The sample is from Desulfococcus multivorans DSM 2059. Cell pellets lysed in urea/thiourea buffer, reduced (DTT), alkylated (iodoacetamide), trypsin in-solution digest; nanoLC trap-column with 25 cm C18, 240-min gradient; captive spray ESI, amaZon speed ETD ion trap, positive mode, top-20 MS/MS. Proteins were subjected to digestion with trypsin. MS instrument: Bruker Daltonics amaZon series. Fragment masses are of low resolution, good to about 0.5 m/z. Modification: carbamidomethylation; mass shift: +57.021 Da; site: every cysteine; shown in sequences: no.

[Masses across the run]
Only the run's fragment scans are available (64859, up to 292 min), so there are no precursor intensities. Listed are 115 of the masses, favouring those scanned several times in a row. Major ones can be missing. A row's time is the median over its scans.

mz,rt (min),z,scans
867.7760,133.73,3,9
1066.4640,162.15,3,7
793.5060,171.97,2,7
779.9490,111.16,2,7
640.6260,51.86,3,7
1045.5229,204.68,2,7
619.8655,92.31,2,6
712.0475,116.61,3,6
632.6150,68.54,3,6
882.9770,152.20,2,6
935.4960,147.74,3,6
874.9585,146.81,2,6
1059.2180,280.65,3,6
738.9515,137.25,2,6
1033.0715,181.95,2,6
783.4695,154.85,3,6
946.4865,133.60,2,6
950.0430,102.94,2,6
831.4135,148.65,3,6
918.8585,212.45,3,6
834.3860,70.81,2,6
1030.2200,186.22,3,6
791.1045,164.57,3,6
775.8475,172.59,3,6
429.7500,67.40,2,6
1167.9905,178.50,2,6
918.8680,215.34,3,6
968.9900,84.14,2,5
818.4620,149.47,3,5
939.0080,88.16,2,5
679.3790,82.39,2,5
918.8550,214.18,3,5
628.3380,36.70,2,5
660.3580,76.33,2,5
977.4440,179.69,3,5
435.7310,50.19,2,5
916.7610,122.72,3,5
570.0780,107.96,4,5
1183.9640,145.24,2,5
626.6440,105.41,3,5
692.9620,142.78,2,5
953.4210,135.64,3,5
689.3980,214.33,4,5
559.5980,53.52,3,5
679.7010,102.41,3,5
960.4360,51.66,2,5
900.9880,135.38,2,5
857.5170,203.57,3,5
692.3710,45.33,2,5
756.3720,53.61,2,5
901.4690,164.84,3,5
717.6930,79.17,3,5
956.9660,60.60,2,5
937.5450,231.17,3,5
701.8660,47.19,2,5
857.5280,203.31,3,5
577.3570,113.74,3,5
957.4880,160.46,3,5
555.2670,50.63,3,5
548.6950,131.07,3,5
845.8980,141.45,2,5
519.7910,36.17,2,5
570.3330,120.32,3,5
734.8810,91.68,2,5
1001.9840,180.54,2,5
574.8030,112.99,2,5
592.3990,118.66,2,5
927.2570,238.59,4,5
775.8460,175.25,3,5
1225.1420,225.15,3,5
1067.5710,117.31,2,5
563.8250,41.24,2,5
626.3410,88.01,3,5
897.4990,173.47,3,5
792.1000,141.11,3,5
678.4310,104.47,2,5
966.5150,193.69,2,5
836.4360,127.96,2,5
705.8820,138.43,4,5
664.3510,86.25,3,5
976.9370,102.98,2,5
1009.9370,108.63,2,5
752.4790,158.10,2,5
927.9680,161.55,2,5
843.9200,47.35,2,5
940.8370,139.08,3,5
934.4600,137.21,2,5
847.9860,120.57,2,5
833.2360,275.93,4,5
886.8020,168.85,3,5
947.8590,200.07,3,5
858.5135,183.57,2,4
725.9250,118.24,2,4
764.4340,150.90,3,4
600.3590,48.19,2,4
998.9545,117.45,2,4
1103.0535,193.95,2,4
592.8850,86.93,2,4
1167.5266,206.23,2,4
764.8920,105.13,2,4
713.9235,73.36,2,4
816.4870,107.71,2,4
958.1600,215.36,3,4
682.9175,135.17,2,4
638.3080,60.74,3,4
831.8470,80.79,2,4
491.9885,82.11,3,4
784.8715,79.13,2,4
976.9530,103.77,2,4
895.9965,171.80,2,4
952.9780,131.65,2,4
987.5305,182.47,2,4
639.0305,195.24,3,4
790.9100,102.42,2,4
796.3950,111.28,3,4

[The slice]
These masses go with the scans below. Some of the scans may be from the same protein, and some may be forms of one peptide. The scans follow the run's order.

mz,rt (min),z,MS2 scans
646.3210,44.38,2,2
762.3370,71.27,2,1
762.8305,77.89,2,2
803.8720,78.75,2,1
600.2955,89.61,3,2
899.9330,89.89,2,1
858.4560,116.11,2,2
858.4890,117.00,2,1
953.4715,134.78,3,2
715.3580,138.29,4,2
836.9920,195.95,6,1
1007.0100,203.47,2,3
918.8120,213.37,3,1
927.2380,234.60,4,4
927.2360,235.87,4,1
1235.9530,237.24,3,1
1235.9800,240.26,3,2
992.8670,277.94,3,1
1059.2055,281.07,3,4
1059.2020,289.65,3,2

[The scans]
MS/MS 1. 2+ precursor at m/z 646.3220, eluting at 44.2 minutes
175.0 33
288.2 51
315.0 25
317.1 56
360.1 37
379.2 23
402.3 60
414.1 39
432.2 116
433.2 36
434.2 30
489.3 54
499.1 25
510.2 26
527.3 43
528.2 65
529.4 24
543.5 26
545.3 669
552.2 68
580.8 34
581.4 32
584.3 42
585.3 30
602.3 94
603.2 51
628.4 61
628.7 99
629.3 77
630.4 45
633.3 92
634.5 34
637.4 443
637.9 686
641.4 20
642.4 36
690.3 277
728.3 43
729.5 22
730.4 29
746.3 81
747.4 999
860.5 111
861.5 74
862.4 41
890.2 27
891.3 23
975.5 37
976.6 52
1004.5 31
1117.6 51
Fragment matches:
175.0: y1+ +R
288.2: y2+ +L
402.3: y3+ +N
489.3: y4+ +S
633.3: y6+ +SG
690.3: y7+ +G
747.4: y8+ +G
860.5: y9+ +L
975.5: y10+ +D
552.2: y11++ +Q
580.8: y12++ +G
317.1: b3+ +MGQ
432.2: b4+ +D
545.3: b5+ +L
602.3: b6+ +G
746.3: b8+ +GS
1004.5: b11+ +GSN
1117.6: b12+ +L
730.4: y8-NH3+
414.1: b4-H2O+
527.3: b5-H2O+
584.3: b6-H2O+
641.4: b7-H2O+
728.3: b8-H2O+
637.4: precursor-H2O++
433.2: b4+ isotope
634.5: y6+ isotope
729.5: b8-H2O+ isotope
861.5: y9+ isotope
Potential peptides:
- MGQDLGGSGSNLR (secure)

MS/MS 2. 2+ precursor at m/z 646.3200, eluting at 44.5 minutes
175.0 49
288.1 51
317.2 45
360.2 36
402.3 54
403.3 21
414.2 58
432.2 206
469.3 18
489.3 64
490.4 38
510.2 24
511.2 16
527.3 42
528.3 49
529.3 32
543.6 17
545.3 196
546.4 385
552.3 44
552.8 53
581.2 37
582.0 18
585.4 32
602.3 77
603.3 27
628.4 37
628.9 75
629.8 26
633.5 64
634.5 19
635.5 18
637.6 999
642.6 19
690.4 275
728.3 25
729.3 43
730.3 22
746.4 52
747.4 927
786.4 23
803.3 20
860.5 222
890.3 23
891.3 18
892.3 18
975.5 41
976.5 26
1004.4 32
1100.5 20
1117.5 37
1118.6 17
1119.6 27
The same precursor as scan 1 and at about the same time. Recurring here: that scan's y3+, y4+, y6+, y7+, y8+, y9+, y10+ and y11++.
Fragment matches:
175.0: y1+ +R
288.1: y2+ +L
402.3: y3+ +N
489.3: y4+ +S
546.4: y5+ +G
633.5: y6+ +S
690.4: y7+ +G
747.4: y8+ +G
860.5: y9+ +L
975.5: y10+ +D
552.3: y11++ +Q
317.2: b3+ +MGQ
432.2: b4+ +D
545.3: b5+ +L
602.3: b6+ +G
746.4: b8+ +GS
890.3: b10+ +GS
1004.4: b11+ +N
1117.5: b12+ +L
414.2: b4-H2O+
527.3: b5-H2O+
585.4: b6-NH3+
728.3: b8-H2O+
786.4: b9-NH3+
1100.5: b12-NH3+
637.6: precursor-H2O++
403.3: y3+ isotope
603.3: b6+ isotope
634.5: y6+ isotope
1118.6: b12+ isotope
Potential peptides:
- MGQDLGGSGSNLR (secure)

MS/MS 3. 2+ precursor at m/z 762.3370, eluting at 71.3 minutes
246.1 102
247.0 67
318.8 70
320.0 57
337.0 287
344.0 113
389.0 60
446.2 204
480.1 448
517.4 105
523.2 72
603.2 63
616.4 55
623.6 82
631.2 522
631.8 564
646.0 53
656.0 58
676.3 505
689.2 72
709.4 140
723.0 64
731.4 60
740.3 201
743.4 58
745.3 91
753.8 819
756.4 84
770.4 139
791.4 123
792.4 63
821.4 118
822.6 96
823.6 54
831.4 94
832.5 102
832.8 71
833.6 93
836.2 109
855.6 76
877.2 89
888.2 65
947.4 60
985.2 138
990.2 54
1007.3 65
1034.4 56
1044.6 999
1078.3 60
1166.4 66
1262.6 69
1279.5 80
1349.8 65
Fragment matches:
246.1: y2+ +AR
446.2: y4+ +SI
517.4: y5+ +A
616.4: y6+ +V
389.0: y7++ +C
947.4: y9+ +NG
1044.6: y10+ +P
631.8: y12++ +GC
480.1: b4+
1007.3: b9+
1078.3: b10+ +A
731.4: b7-NH3+
990.2: b9-NH3+
753.8: precursor-H2O++
Potential peptides:
- FDGCPNGCVASIAR (secure)

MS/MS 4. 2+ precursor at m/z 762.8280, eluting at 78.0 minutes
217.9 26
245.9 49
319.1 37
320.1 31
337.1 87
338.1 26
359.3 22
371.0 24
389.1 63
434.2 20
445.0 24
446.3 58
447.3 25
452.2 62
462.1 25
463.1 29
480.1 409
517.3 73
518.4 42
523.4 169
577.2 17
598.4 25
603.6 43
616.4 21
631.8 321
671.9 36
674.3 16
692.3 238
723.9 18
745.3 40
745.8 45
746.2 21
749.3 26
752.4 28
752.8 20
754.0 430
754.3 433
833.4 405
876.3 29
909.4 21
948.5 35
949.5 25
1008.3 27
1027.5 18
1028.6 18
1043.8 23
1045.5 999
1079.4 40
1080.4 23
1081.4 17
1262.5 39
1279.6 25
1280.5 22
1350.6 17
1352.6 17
Against scan 3, this peptide measures about 0.98 Da heavier. Recurring here: that scan's b4+, y4+, y5+, y6+ and y12++.
Fragment matches:
359.3: y3+ +IAR
446.3: y4+ +S
517.3: y5+ +A
616.4: y6+ +V
833.4: y8+ +GC
948.5: y9+ +N(deam)
1045.5: y10+ +P
523.4: y10++
631.8: y12++ +GC
320.1: b3+ +FDG
480.1: b4+ +C
577.2: b5+ +P
692.3: b6+ +N(deam)
749.3: b7+ +G
909.4: b8+ +C
1008.3: b9+ +V
1079.4: b10+ +A
1279.6: b12+ +SI
1350.6: b13+ +A
598.4: y6-H2O+
1027.5: y10-H2O+
462.1: b4-H2O+
463.1: b4-NH3+
452.2: a4+
754.3: precursor-H2O++
949.5: y9+ isotope
1080.4: b10+ isotope
1280.5: b12+ isotope
Potential peptides:
- FDGCPN(deam)GCVASIAR (secure)

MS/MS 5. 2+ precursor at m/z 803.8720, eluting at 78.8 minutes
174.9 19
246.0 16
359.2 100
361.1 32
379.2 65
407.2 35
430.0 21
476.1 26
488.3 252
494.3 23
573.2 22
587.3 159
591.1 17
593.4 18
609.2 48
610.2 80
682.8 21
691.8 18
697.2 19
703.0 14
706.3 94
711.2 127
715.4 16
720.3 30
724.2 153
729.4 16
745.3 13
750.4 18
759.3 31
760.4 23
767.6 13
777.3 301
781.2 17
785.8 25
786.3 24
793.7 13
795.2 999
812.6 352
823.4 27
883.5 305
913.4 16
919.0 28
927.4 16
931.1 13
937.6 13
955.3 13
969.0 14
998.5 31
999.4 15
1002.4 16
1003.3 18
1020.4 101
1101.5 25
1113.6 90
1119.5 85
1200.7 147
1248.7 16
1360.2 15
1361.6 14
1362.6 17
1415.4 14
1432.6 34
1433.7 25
Fragment matches:
359.2: y3+ +LAR
488.3: y4+ +E
587.3: y5+ +V
715.4: y7+ +GA
812.6: y8+ +P
883.5: y9+ +A
998.5: y10+ +D
1113.6: y11+ +D
1200.7: y12+ +S
711.2: y14++ +GY
407.2: b4+
494.3: b5+ +S
609.2: b6+ +D
724.2: b7+ +D
1020.4: b11+
1119.5: b12+ +V
1361.6: b14+ +EL
1432.6: b15+ +A
476.1: b5-H2O+
706.3: b7-H2O+
777.3: b8-H2O+
1002.4: b11-H2O+
1101.5: b12-H2O+
379.2: a4+
999.4: y10+ isotope
1433.7: b15+ isotope
Potential peptides:
- ADGYSDDAPGAVELAR (secure)

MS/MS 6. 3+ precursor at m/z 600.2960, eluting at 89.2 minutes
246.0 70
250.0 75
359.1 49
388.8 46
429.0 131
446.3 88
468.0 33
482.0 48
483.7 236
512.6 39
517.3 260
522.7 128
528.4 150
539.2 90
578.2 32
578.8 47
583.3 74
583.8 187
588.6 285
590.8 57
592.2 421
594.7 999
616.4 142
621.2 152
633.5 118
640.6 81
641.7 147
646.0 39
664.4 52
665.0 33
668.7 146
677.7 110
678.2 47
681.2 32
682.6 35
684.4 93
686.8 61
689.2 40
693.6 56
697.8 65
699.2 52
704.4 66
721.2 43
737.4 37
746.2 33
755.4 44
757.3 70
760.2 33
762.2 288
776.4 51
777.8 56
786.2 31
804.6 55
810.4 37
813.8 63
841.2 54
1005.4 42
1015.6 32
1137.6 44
Relative to scan 3, this peptide measures about 275.21 Da heavier. Shared peaks include that scan's y2+, y4+, y5+ and y6+. Moved by the same mass: that scan's b4+ to 755.4 (b6+ here).
Fragment matches:
246.0: y2+ +AR
359.1: y3+ +I
446.3: y4+ +S
517.3: y5+ +A
616.4: y6+ +V
776.4: y7+ +C
522.7: y10++ +PNG
762.2: y14++
755.4: b6+
483.7: b8++ +PN
592.2: b10++ +GC
641.7: b11++ +V
677.7: b12++ +A
1005.4: b9-H2O+
668.7: b12-NH3++ or b12-H2O++
594.7: precursor-H2O+++
Potential peptides:
- FKFDGCPNGCVASIAR (secure)

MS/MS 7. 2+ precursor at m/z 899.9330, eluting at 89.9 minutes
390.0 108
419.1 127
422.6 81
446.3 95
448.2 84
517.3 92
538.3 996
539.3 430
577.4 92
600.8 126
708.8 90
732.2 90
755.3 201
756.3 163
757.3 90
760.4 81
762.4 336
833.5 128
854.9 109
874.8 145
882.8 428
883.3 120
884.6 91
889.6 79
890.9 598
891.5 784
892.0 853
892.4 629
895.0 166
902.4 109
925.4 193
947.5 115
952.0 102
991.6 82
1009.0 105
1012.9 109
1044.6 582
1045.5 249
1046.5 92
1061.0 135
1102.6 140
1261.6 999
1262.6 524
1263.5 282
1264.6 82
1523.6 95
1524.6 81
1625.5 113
Same neutral mass as scan 6, in a different charge state. Recurring here: that scan's b6+, y4+, y5+ and y14++.
Fragment matches:
446.3: y4+
517.3: y5+ +A
833.5: y8+ +GCV
947.5: y9+ +N
1044.6: y10+ +P
1261.6: y12+ +GC
1523.6: y14+ +FD
762.4: y14++
538.3: b4+
755.3: b6+ +GC
577.4: b5-H2O+
890.9: precursor-H2O++
539.3: b4+ isotope
1045.5: y10+ isotope
1262.6: y12+ isotope
1524.6: y14+ isotope
Potential peptides:
- FKFDGCPNGCVASIAR (probable)

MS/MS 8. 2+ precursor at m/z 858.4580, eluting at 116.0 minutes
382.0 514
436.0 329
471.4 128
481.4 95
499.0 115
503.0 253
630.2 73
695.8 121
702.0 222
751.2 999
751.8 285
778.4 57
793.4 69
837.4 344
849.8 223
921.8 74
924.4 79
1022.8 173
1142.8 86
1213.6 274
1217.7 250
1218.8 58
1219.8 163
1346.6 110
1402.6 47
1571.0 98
Fragment matches:
503.0: y4+
1217.7: y11+
1402.6: y14+ +GGA
702.0: y14++
751.2: y15++ +V
499.0: b6+
924.4: b10+
1142.8: b12+ +AF
1213.6: b13+ +A
481.4: b6-H2O+
778.4: b9-H2O+
471.4: a6+
1218.8: y11+ isotope
Potential peptides:
- TIVGGAPVTQAFADQIK (probable)

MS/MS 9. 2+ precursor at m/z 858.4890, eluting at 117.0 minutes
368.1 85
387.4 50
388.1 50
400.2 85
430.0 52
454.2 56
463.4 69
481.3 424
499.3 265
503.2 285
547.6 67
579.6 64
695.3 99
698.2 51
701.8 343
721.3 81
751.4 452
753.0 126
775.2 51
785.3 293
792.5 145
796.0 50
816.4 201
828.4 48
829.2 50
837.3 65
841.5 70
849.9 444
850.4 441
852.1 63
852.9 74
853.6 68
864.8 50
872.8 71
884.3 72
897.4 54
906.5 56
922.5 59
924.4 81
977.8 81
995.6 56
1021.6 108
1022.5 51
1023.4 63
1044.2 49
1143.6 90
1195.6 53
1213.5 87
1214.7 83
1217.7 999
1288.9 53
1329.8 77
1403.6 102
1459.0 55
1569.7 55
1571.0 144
The same precursor as scan 8. The peaks in common include scan 8's b6+, b10+, b13+, y4+, y11+, y14++ and y15++.
Fragment matches:
388.1: y3+ +QIK
503.2: y4+ +D
721.3: y6+ +FA
792.5: y7+ +A
1021.6: y9+ +TQ
1217.7: y11+ +PV
701.8: y14++ +GGA
751.4: y15++ +V
499.3: b6+
695.3: b8+ +PV
924.4: b10+ +TQ
995.6: b11+ +A
1213.5: b13+ +FA
1569.7: b16+ +DQI
481.3: b6-H2O+
906.5: b10-H2O+
1195.6: b13-H2O+
400.2: a5+
849.9: precursor-H2O++
850.4: precursor-NH3++
1022.5: y9+ isotope
1214.7: b13+ isotope
Potential peptides:
- TIVGGAPVTQAFADQIK (secure)

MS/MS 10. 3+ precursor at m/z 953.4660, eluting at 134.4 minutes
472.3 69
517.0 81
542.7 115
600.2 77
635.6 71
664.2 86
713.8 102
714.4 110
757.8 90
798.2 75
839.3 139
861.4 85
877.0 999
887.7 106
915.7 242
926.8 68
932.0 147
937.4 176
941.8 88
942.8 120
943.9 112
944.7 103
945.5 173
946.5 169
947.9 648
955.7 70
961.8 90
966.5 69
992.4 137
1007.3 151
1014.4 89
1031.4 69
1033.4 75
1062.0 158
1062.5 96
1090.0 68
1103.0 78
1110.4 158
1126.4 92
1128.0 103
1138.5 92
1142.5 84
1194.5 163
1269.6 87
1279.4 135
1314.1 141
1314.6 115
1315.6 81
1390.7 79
Fragment matches:
937.4: y10+
542.7: y11++ +F
664.2: y14++ +GGE
713.8: y15++ +V
1194.5: y24++
839.3: y25+++ +K
877.0: y26+++ +I
472.3: b4+
1269.6: b12+
961.8: b18++
1314.1: b26++
947.9: precursor-H2O+++
Potential peptides:
- DDIKIDQEAVAAYVGGEFPSNAGAHAGR (probable)

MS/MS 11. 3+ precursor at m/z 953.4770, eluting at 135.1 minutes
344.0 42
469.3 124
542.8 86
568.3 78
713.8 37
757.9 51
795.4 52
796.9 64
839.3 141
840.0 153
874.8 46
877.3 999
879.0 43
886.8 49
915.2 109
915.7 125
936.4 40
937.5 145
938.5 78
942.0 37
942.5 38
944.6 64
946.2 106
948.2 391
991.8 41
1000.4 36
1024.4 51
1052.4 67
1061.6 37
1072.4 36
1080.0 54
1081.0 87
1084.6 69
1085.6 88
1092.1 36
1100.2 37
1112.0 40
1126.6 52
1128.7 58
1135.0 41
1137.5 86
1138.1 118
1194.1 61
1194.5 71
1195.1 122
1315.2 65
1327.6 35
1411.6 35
Same precursor as scan 10. The peaks in common include that scan's y10+, y11++, y15++, y24++ and y25+++.
Fragment matches:
937.5: y10+
469.3: y10++
1084.6: y11+ +F
542.8: y11++
1327.6: y14+ +GGE
713.8: y15++ +V
1080.0: y22++
1194.1: y24++ +ID
839.3: y25+++ +K
915.2: y27+++ +DI
344.0: b3+ +DDI
942.5: y20-H2O++
1128.7: y23-H2O++
879.0: b17-H2O++
938.5: y10+ isotope
Potential peptides:
- DDIKIDQEAVAAYVGGEFPSNAGAHAGR (probable)

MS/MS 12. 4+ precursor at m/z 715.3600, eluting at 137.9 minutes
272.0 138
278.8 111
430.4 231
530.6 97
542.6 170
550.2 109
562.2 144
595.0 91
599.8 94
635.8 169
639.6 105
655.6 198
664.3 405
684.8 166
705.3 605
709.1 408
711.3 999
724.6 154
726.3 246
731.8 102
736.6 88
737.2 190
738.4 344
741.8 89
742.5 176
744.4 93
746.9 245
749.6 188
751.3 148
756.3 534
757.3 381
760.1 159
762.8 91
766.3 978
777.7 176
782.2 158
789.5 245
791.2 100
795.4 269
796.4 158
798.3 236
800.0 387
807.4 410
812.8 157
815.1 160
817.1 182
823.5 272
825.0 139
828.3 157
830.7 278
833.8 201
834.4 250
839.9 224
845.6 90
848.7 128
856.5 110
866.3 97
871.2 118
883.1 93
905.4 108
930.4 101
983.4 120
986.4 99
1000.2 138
Fragment matches:
664.3: y14++
828.3: b7+
599.8: b11++
766.3: b14++ +AYV
795.4: y16++ or b15++
Potential peptides:
- DDIKIDQEAVAAYVGGEFPSNAGAHAGR (probable)

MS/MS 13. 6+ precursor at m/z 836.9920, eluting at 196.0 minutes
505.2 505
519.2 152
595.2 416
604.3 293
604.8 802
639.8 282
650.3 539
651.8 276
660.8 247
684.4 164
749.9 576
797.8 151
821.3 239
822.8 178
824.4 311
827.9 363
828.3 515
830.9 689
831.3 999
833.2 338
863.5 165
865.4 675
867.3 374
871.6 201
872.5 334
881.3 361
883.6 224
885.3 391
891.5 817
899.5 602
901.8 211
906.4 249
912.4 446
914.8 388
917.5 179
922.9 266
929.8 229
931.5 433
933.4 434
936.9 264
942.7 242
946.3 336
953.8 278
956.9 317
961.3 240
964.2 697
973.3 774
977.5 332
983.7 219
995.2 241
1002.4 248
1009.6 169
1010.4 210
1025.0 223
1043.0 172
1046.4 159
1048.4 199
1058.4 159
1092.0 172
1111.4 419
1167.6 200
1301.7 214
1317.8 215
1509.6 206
Fragment matches: no assignments
Potential peptides: unassigned

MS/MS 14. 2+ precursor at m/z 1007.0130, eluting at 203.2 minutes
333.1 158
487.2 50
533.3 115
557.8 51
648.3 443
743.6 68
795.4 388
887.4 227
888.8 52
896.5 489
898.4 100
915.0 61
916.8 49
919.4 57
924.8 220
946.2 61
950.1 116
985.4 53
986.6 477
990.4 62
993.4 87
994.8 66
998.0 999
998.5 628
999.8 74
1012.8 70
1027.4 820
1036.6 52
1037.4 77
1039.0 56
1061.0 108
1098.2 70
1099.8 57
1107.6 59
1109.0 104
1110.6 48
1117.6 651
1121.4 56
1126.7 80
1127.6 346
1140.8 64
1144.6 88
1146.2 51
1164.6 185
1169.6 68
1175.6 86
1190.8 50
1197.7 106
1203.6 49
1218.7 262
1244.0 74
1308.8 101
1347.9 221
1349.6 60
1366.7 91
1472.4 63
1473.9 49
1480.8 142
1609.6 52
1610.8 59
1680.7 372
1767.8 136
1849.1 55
Fragment matches:
333.1: y3+ +SVK
533.3: y5+ +EA
648.3: y6+ +D
795.4: y7+ +F
896.5: y8+ +T
1027.4: y9+ +M
1126.7: y10+ +V
1197.7: y11+ +A
915.0: y16++
887.4: b8+
986.6: b9+ +V
1117.6: b10+ +M
1218.7: b11+ +T
1480.8: b13+ +FD
1609.6: b14+ +E
1680.7: b15+ +A
1767.8: b16+ +S
1347.9: b12-H2O+
1849.1: b17-H2O+
998.0: precursor-H2O++
1610.8: b14+ isotope
Potential peptides:
- AIQDIFQAVMTFDEASVK (secure)

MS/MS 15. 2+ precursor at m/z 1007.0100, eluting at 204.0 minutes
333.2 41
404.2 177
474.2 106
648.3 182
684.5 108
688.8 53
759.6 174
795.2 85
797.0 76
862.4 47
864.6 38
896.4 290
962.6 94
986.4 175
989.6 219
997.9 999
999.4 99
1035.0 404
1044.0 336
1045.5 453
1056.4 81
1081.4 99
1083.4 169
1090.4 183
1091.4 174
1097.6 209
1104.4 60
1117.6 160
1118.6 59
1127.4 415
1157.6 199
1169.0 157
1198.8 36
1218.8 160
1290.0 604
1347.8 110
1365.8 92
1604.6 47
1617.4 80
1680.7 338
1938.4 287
Same precursor as scan 14. The peaks in common include scan 14's b9+, b10+, b15+, y3+, y6+, y7+ and y8+.
Fragment matches:
333.2: y3+ +SVK
404.2: y4+ +A
648.3: y6+ +DE
795.2: y7+ +F
896.4: y8+ +T
986.4: b9+
1117.6: b10+ +M
1365.8: b12+ +TF
1680.7: b15+ +DEA
962.6: y17-H2O++
997.9: precursor-H2O++
1118.6: b10+ isotope
Potential peptides:
- AIQDIFQAVMTFDEASVK (probable)

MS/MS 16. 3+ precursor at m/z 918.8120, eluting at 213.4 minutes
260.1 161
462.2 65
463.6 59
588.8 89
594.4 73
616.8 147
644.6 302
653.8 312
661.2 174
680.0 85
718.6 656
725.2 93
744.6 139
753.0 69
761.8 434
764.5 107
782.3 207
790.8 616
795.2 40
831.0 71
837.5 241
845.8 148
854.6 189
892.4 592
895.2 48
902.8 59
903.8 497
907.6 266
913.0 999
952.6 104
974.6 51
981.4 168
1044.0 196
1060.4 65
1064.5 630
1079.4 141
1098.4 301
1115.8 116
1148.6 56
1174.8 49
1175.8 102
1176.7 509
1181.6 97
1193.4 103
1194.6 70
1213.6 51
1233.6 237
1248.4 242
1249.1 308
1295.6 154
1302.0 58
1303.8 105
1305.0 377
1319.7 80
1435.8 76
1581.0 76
Fragment matches:
462.2: y4+
795.2: y7+ +SFV
892.4: y8+ +P
1175.8: y10+ +PW
616.8: y11++ +G
1319.7: y12+ +S
725.2: y13++ +E
845.8: y15++ +QL
902.8: y16++ +D
1064.5: y19++ +PLL
837.5: b7+
1193.4: b10+ +LDQ
653.8: b11++ +L
1435.8: b12+ +E
718.6: b12++
761.8: b13++ +S
790.8: b14++ +G
1305.0: b23++
1060.4: y9-H2O+
753.0: b13-H2O++
1181.6: b21-H2O++
1295.6: b23-H2O++
260.1: y2+ or b2+
1248.4: y22++ or b22++
913.0: precursor-H2O+++
Potential peptides:
- MKHETPLLDQLESGPWPSFVSDLK (secure)

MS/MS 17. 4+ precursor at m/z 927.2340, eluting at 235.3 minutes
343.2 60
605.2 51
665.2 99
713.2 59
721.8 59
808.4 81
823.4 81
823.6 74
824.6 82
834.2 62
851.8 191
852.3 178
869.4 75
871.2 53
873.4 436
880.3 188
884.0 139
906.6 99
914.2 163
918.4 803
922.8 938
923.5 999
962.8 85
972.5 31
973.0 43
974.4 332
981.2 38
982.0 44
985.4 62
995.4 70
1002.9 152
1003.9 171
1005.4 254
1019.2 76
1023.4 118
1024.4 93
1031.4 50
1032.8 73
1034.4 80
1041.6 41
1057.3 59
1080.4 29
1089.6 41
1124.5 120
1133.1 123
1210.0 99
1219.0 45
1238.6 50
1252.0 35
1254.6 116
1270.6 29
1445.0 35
Fragment matches:
823.4: y13++
873.4: y14++ +T
974.4: y16++ +TT
1002.9: y17++ +G
1133.1: y19++ +FL
665.2: b14++
851.8: b17++ +IFL
880.3: b18++ +G
981.2: b20++ +TT
922.8: precursor-H2O++++
Potential peptides:
- GSGITNMHGSTGDIIFLGTTTPQLEEVFFELTHR (probable)

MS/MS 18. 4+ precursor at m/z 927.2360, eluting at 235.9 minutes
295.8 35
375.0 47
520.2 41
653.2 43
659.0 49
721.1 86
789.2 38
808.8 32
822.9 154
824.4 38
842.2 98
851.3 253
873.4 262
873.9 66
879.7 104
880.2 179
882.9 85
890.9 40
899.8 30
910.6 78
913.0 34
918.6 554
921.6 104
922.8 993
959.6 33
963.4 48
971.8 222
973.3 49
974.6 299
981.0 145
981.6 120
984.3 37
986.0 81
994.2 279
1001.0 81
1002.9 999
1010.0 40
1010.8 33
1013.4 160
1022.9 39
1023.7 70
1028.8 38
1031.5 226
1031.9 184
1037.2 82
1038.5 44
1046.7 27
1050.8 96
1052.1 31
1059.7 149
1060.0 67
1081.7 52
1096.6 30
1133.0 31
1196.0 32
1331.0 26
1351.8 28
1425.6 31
Same precursor as scan 17. Recurring here: scan 17's b17++, b18++, b20++, y13++, y14++, y16++, y17++ and y19++.
Fragment matches:
822.9: y13++
873.4: y14++ +T
974.6: y16++ +TT
1002.9: y17++ +G
1133.0: y19++ +FL
851.3: b17++
880.2: b18++ +G
981.0: b20++ +TT
1031.9: b21++ +T
994.2: y17-H2O++
1050.8: y18-H2O++
921.6: b19-H2O++
971.8: b20-H2O++
1059.7: y18++ or y28+++
922.8: precursor-H2O++++
Potential peptides:
- GSGITNMHGSTGDIIFLGTTTPQLEEVFFELTHR (uncertain)

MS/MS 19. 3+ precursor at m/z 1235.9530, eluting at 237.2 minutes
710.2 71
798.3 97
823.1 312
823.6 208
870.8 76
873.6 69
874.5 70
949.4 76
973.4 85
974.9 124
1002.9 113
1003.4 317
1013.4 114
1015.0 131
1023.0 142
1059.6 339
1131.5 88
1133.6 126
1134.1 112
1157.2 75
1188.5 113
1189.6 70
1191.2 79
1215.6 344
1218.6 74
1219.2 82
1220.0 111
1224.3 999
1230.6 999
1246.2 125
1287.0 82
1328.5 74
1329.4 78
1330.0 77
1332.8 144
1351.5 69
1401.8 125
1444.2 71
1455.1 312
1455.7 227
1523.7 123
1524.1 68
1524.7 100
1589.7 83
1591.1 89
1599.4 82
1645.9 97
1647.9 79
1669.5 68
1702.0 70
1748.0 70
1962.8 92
Same neutral mass as scan 17, in a different charge state, but 2 min later. The peaks in common include scan 17's y13++, y14++ and y17++.
Fragment matches:
949.4: y7+
823.1: y13++
873.6: y14++ +T
974.9: y16++ +TT
1003.4: y17++ +G
1059.6: y18++ +L
1246.2: y21++ +IIF
1455.1: y26++
1523.7: y27++ +H
1645.9: y29++ +NM
1131.5: y30+++ +T
798.3: b8+
1215.6: b13+
1328.5: b14+ +I
1702.0: b17+ +IFL
1330.0: b26++
1591.1: b30++
1401.8: y11-H2O+
1023.0: b21-NH3++ or b21-H2O++
Potential peptides:
- GSGITNMHGSTGDIIFLGTTTPQLEEVFFELTHR (probable)

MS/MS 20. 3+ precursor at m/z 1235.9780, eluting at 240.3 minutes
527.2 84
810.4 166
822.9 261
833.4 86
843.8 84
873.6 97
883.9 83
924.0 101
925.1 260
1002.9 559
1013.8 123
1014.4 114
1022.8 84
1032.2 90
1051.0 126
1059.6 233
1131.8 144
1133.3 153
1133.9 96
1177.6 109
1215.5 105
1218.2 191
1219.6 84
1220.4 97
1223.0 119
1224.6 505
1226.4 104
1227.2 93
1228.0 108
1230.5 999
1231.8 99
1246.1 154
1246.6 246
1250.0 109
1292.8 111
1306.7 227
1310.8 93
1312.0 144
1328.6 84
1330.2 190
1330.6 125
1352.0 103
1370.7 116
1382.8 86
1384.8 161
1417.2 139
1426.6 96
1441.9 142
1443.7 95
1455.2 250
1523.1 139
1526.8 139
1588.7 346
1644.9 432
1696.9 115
Same neutral mass as scan 17, in a different charge state, but 5 min later. The peaks in common include scan 17's y13++, y14++, y17++ and y19++.
Fragment matches:
1177.6: y9+
1306.7: y10+ +E
1644.9: y13+ +PQL
822.9: y13++
873.6: y14++ +T
924.0: y15++ +T
1002.9: y17++ +GT
1133.3: y19++ +FL
1246.6: y21++ +II
1382.8: y24++ +TGD
1426.6: y25++ +S
1455.2: y26++ +G
1215.5: b13+
1328.6: b14+ +I
1441.9: b15+ +I
1059.6: y18++ or y28+++
1588.7: b16+ or y28++
Potential peptides:
- GSGITNMHGSTGDIIFLGTTTPQLEEVFFELTHR (probable)

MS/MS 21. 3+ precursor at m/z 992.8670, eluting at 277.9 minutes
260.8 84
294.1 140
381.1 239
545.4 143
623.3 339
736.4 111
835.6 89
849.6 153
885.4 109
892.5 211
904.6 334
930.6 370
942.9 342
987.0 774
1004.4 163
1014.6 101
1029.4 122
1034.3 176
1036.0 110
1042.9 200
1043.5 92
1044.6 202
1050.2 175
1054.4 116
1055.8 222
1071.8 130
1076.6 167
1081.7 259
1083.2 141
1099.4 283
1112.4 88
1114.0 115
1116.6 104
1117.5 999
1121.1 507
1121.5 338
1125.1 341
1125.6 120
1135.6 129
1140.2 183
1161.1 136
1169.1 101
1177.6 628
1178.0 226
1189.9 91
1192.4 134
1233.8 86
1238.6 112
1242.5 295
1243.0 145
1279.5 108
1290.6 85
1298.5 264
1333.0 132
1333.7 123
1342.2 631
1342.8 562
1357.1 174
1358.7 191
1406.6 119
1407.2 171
Fragment matches:
294.1: y2+ +FK
381.1: y3+ +S
623.3: y5+ +EL
736.4: y6+ +L
835.6: y7+ +V
892.5: y8+ +G
1233.8: y11+ +DLL
930.6: y17++
1125.1: y20++ +FQI
1004.4: b8+
1117.5: b9+ +I
1042.9: b18++
1071.8: b19++ +G
1121.1: b20++ +V
1177.6: b21++ +L
1242.5: b22++ +E
1298.5: b23++ +L
1342.2: b24++ +S
1099.4: b9-H2O+
Potential peptides:
- NEENIEFQIPSDVVEDLLGVLELSFK (probable)

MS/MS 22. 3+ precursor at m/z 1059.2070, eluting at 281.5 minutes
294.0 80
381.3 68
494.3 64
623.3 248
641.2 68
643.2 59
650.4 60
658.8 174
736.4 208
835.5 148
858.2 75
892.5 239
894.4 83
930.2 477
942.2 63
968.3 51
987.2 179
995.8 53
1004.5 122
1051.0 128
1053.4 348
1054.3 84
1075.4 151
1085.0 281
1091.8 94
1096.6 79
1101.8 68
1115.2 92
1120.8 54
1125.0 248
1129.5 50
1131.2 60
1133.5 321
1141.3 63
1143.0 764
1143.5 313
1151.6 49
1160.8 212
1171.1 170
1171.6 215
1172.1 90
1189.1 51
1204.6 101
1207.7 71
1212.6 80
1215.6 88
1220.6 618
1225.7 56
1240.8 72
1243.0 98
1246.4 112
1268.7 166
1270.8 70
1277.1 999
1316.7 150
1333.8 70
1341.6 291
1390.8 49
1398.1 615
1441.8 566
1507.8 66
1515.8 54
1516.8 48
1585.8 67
Against scan 21, the neutral mass is about 199.02 Da heavier. Shared peaks include scan 21's y3+, y5+, y6+, y7+, y8+, y17++ and y20++. Shifted by that mass, divided by the ion's charge: that scan's b9+ to 1316.7 (b11+ here), b19++ to 1171.6 (b21++ here), b20++ to 1220.6 (b22++ here), b21++ to 1277.1 (b23++ here), b22++ to 1341.6 (b24++ here).
Fragment matches:
381.3: y3+ +SFK
494.3: y4+ +L
623.3: y5+ +E
736.4: y6+ +L
835.5: y7+ +V
892.5: y8+ +G
930.2: y17++
987.2: y18++ +I
1051.0: y19++ +Q
1125.0: y20++ +F
1189.1: y21++ +E
1075.4: b9+
1316.7: b11+ +QI
658.8: b11++
858.2: b15++
1143.0: b20++
1171.6: b21++ +G
1220.6: b22++ +V
1277.1: b23++ +L
1341.6: b24++ +E
1398.1: b25++ +L
1441.8: b26++ +S
1215.6: y11-H2O+
1133.5: b20-H2O++
1053.4: precursor-H2O+++
Potential peptides:
- AKNEENIEFQIPSDVVEDLLGVLELSFK (probable)

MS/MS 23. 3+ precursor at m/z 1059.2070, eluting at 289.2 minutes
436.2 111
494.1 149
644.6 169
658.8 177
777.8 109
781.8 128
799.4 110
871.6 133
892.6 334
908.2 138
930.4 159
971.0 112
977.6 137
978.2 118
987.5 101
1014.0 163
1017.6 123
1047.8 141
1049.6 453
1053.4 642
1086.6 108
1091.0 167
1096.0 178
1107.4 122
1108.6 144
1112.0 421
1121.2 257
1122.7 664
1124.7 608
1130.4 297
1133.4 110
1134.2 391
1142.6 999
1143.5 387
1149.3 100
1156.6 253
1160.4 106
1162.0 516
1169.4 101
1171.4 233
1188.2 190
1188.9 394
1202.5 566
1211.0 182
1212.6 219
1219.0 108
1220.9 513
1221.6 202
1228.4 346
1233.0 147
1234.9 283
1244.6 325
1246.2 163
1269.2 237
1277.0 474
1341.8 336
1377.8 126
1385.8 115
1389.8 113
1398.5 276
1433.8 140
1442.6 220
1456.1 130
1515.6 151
The same precursor as scan 22, but 8 min later. Recurring here: that scan's b22++, b23++, b24++, b25++, y8+, y17++, y20++ and y21++.
Fragment matches:
892.6: y8+
930.4: y17++
1124.7: y20++ +FQI
1188.9: y21++ +E
799.4: b7+
658.8: b11++
1142.6: b20++
1171.4: b21++ +G
1220.9: b22++ +V
1277.0: b23++ +L
1341.8: b24++ +E
1398.5: b25++ +L
1515.6: b27++ +SF
978.2: y18-H2O++
987.5: y18++ or y9-H2O+
1053.4: precursor-H2O+++
Potential peptides:
- AKNEENIEFQIPSDVVEDLLGVLELSFK (probable)

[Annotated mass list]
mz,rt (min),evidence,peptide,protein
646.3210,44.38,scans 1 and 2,MGQDLGGSGSNLR,"Sulfite reductase, dissimilatory-type alpha subunit (S7TVX7)"
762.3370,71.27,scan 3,FDGCPNGCVASIAR,"Sulfite reductase, dissimilatory-type alpha subunit (S7TVX7)"
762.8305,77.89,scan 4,FDGCPN(deam)GCVASIAR,"Sulfite reductase, dissimilatory-type alpha subunit (S7TVX7)"
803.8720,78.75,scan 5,ADGYSDDAPGAVELAR,Cobalamin B12-binding domain protein (S7TLL7)
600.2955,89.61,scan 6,FKFDGCPNGCVASIAR,"Sulfite reductase, dissimilatory-type alpha subunit (S7TVX7)"
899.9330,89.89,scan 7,FKFDGCPNGCVASIAR,"Sulfite reductase, dissimilatory-type alpha subunit (S7TVX7)"
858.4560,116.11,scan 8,TIVGGAPVTQAFADQIK,Cobalamin B12-binding domain protein (S7TLL7)
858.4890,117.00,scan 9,TIVGGAPVTQAFADQIK,Cobalamin B12-binding domain protein (S7TLL7)
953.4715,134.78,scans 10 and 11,DDIKIDQEAVAAYVGGEFPSNAGAHAGR,"Sulfite reductase, dissimilatory-type alpha subunit (S7TVX7)"
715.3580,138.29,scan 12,DDIKIDQEAVAAYVGGEFPSNAGAHAGR,"Sulfite reductase, dissimilatory-type alpha subunit (S7TVX7)"
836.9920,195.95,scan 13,unlabelled,-
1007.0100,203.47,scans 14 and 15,AIQDIFQAVMTFDEASVK,Cobalamin B12-binding domain protein (S7TLL7)
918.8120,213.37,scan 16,MKHETPLLDQLESGPWPSFVSDLK,"Sulfite reductase, dissimilatory-type alpha subunit (S7TVX7)"
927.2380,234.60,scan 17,GSGITNMHGSTGDIIFLGTTTPQLEEVFFELTHR,"Sulfite reductase, dissimilatory-type alpha subunit (S7TVX7)"
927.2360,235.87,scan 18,GSGITNMHGSTGDIIFLGTTTPQLEEVFFELTHR (uncertain),"Sulfite reductase, dissimilatory-type alpha subunit (S7TVX7), if the peptide is right"
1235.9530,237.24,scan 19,GSGITNMHGSTGDIIFLGTTTPQLEEVFFELTHR,"Sulfite reductase, dissimilatory-type alpha subunit (S7TVX7)"
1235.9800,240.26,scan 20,GSGITNMHGSTGDIIFLGTTTPQLEEVFFELTHR,"Sulfite reductase, dissimilatory-type alpha subunit (S7TVX7)"
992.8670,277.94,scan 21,NEENIEFQIPSDVVEDLLGVLELSFK,"Sulfite reductase, dissimilatory-type alpha subunit (S7TVX7)"
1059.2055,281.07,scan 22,AKNEENIEFQIPSDVVEDLLGVLELSFK,"Sulfite reductase, dissimilatory-type alpha subunit (S7TVX7)"
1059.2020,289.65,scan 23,AKNEENIEFQIPSDVVEDLLGVLELSFK,"Sulfite reductase, dissimilatory-type alpha subunit (S7TVX7)"

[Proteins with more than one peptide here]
- Scans 1, 2, 3, 4, 6, 7, 10, 11, 12, 16, 17, 19, 20, 21, 22 and 23: 8 peptides of Sulfite reductase, dissimilatory-type alpha subunit (dsmv_2205, S7TVX7). These scans cover residues 2-25, 32-59, 126-172, 216-231 and 242-269 of its 437 residues. Scan 18 may belong here too.
- Scans 5, 8, 9, 14 and 15: 3 peptides of Cobalamin B12-binding domain protein (dsmv_2972, S7TLL7). These scans cover residues 2-19 and 171-203 of its 208 residues.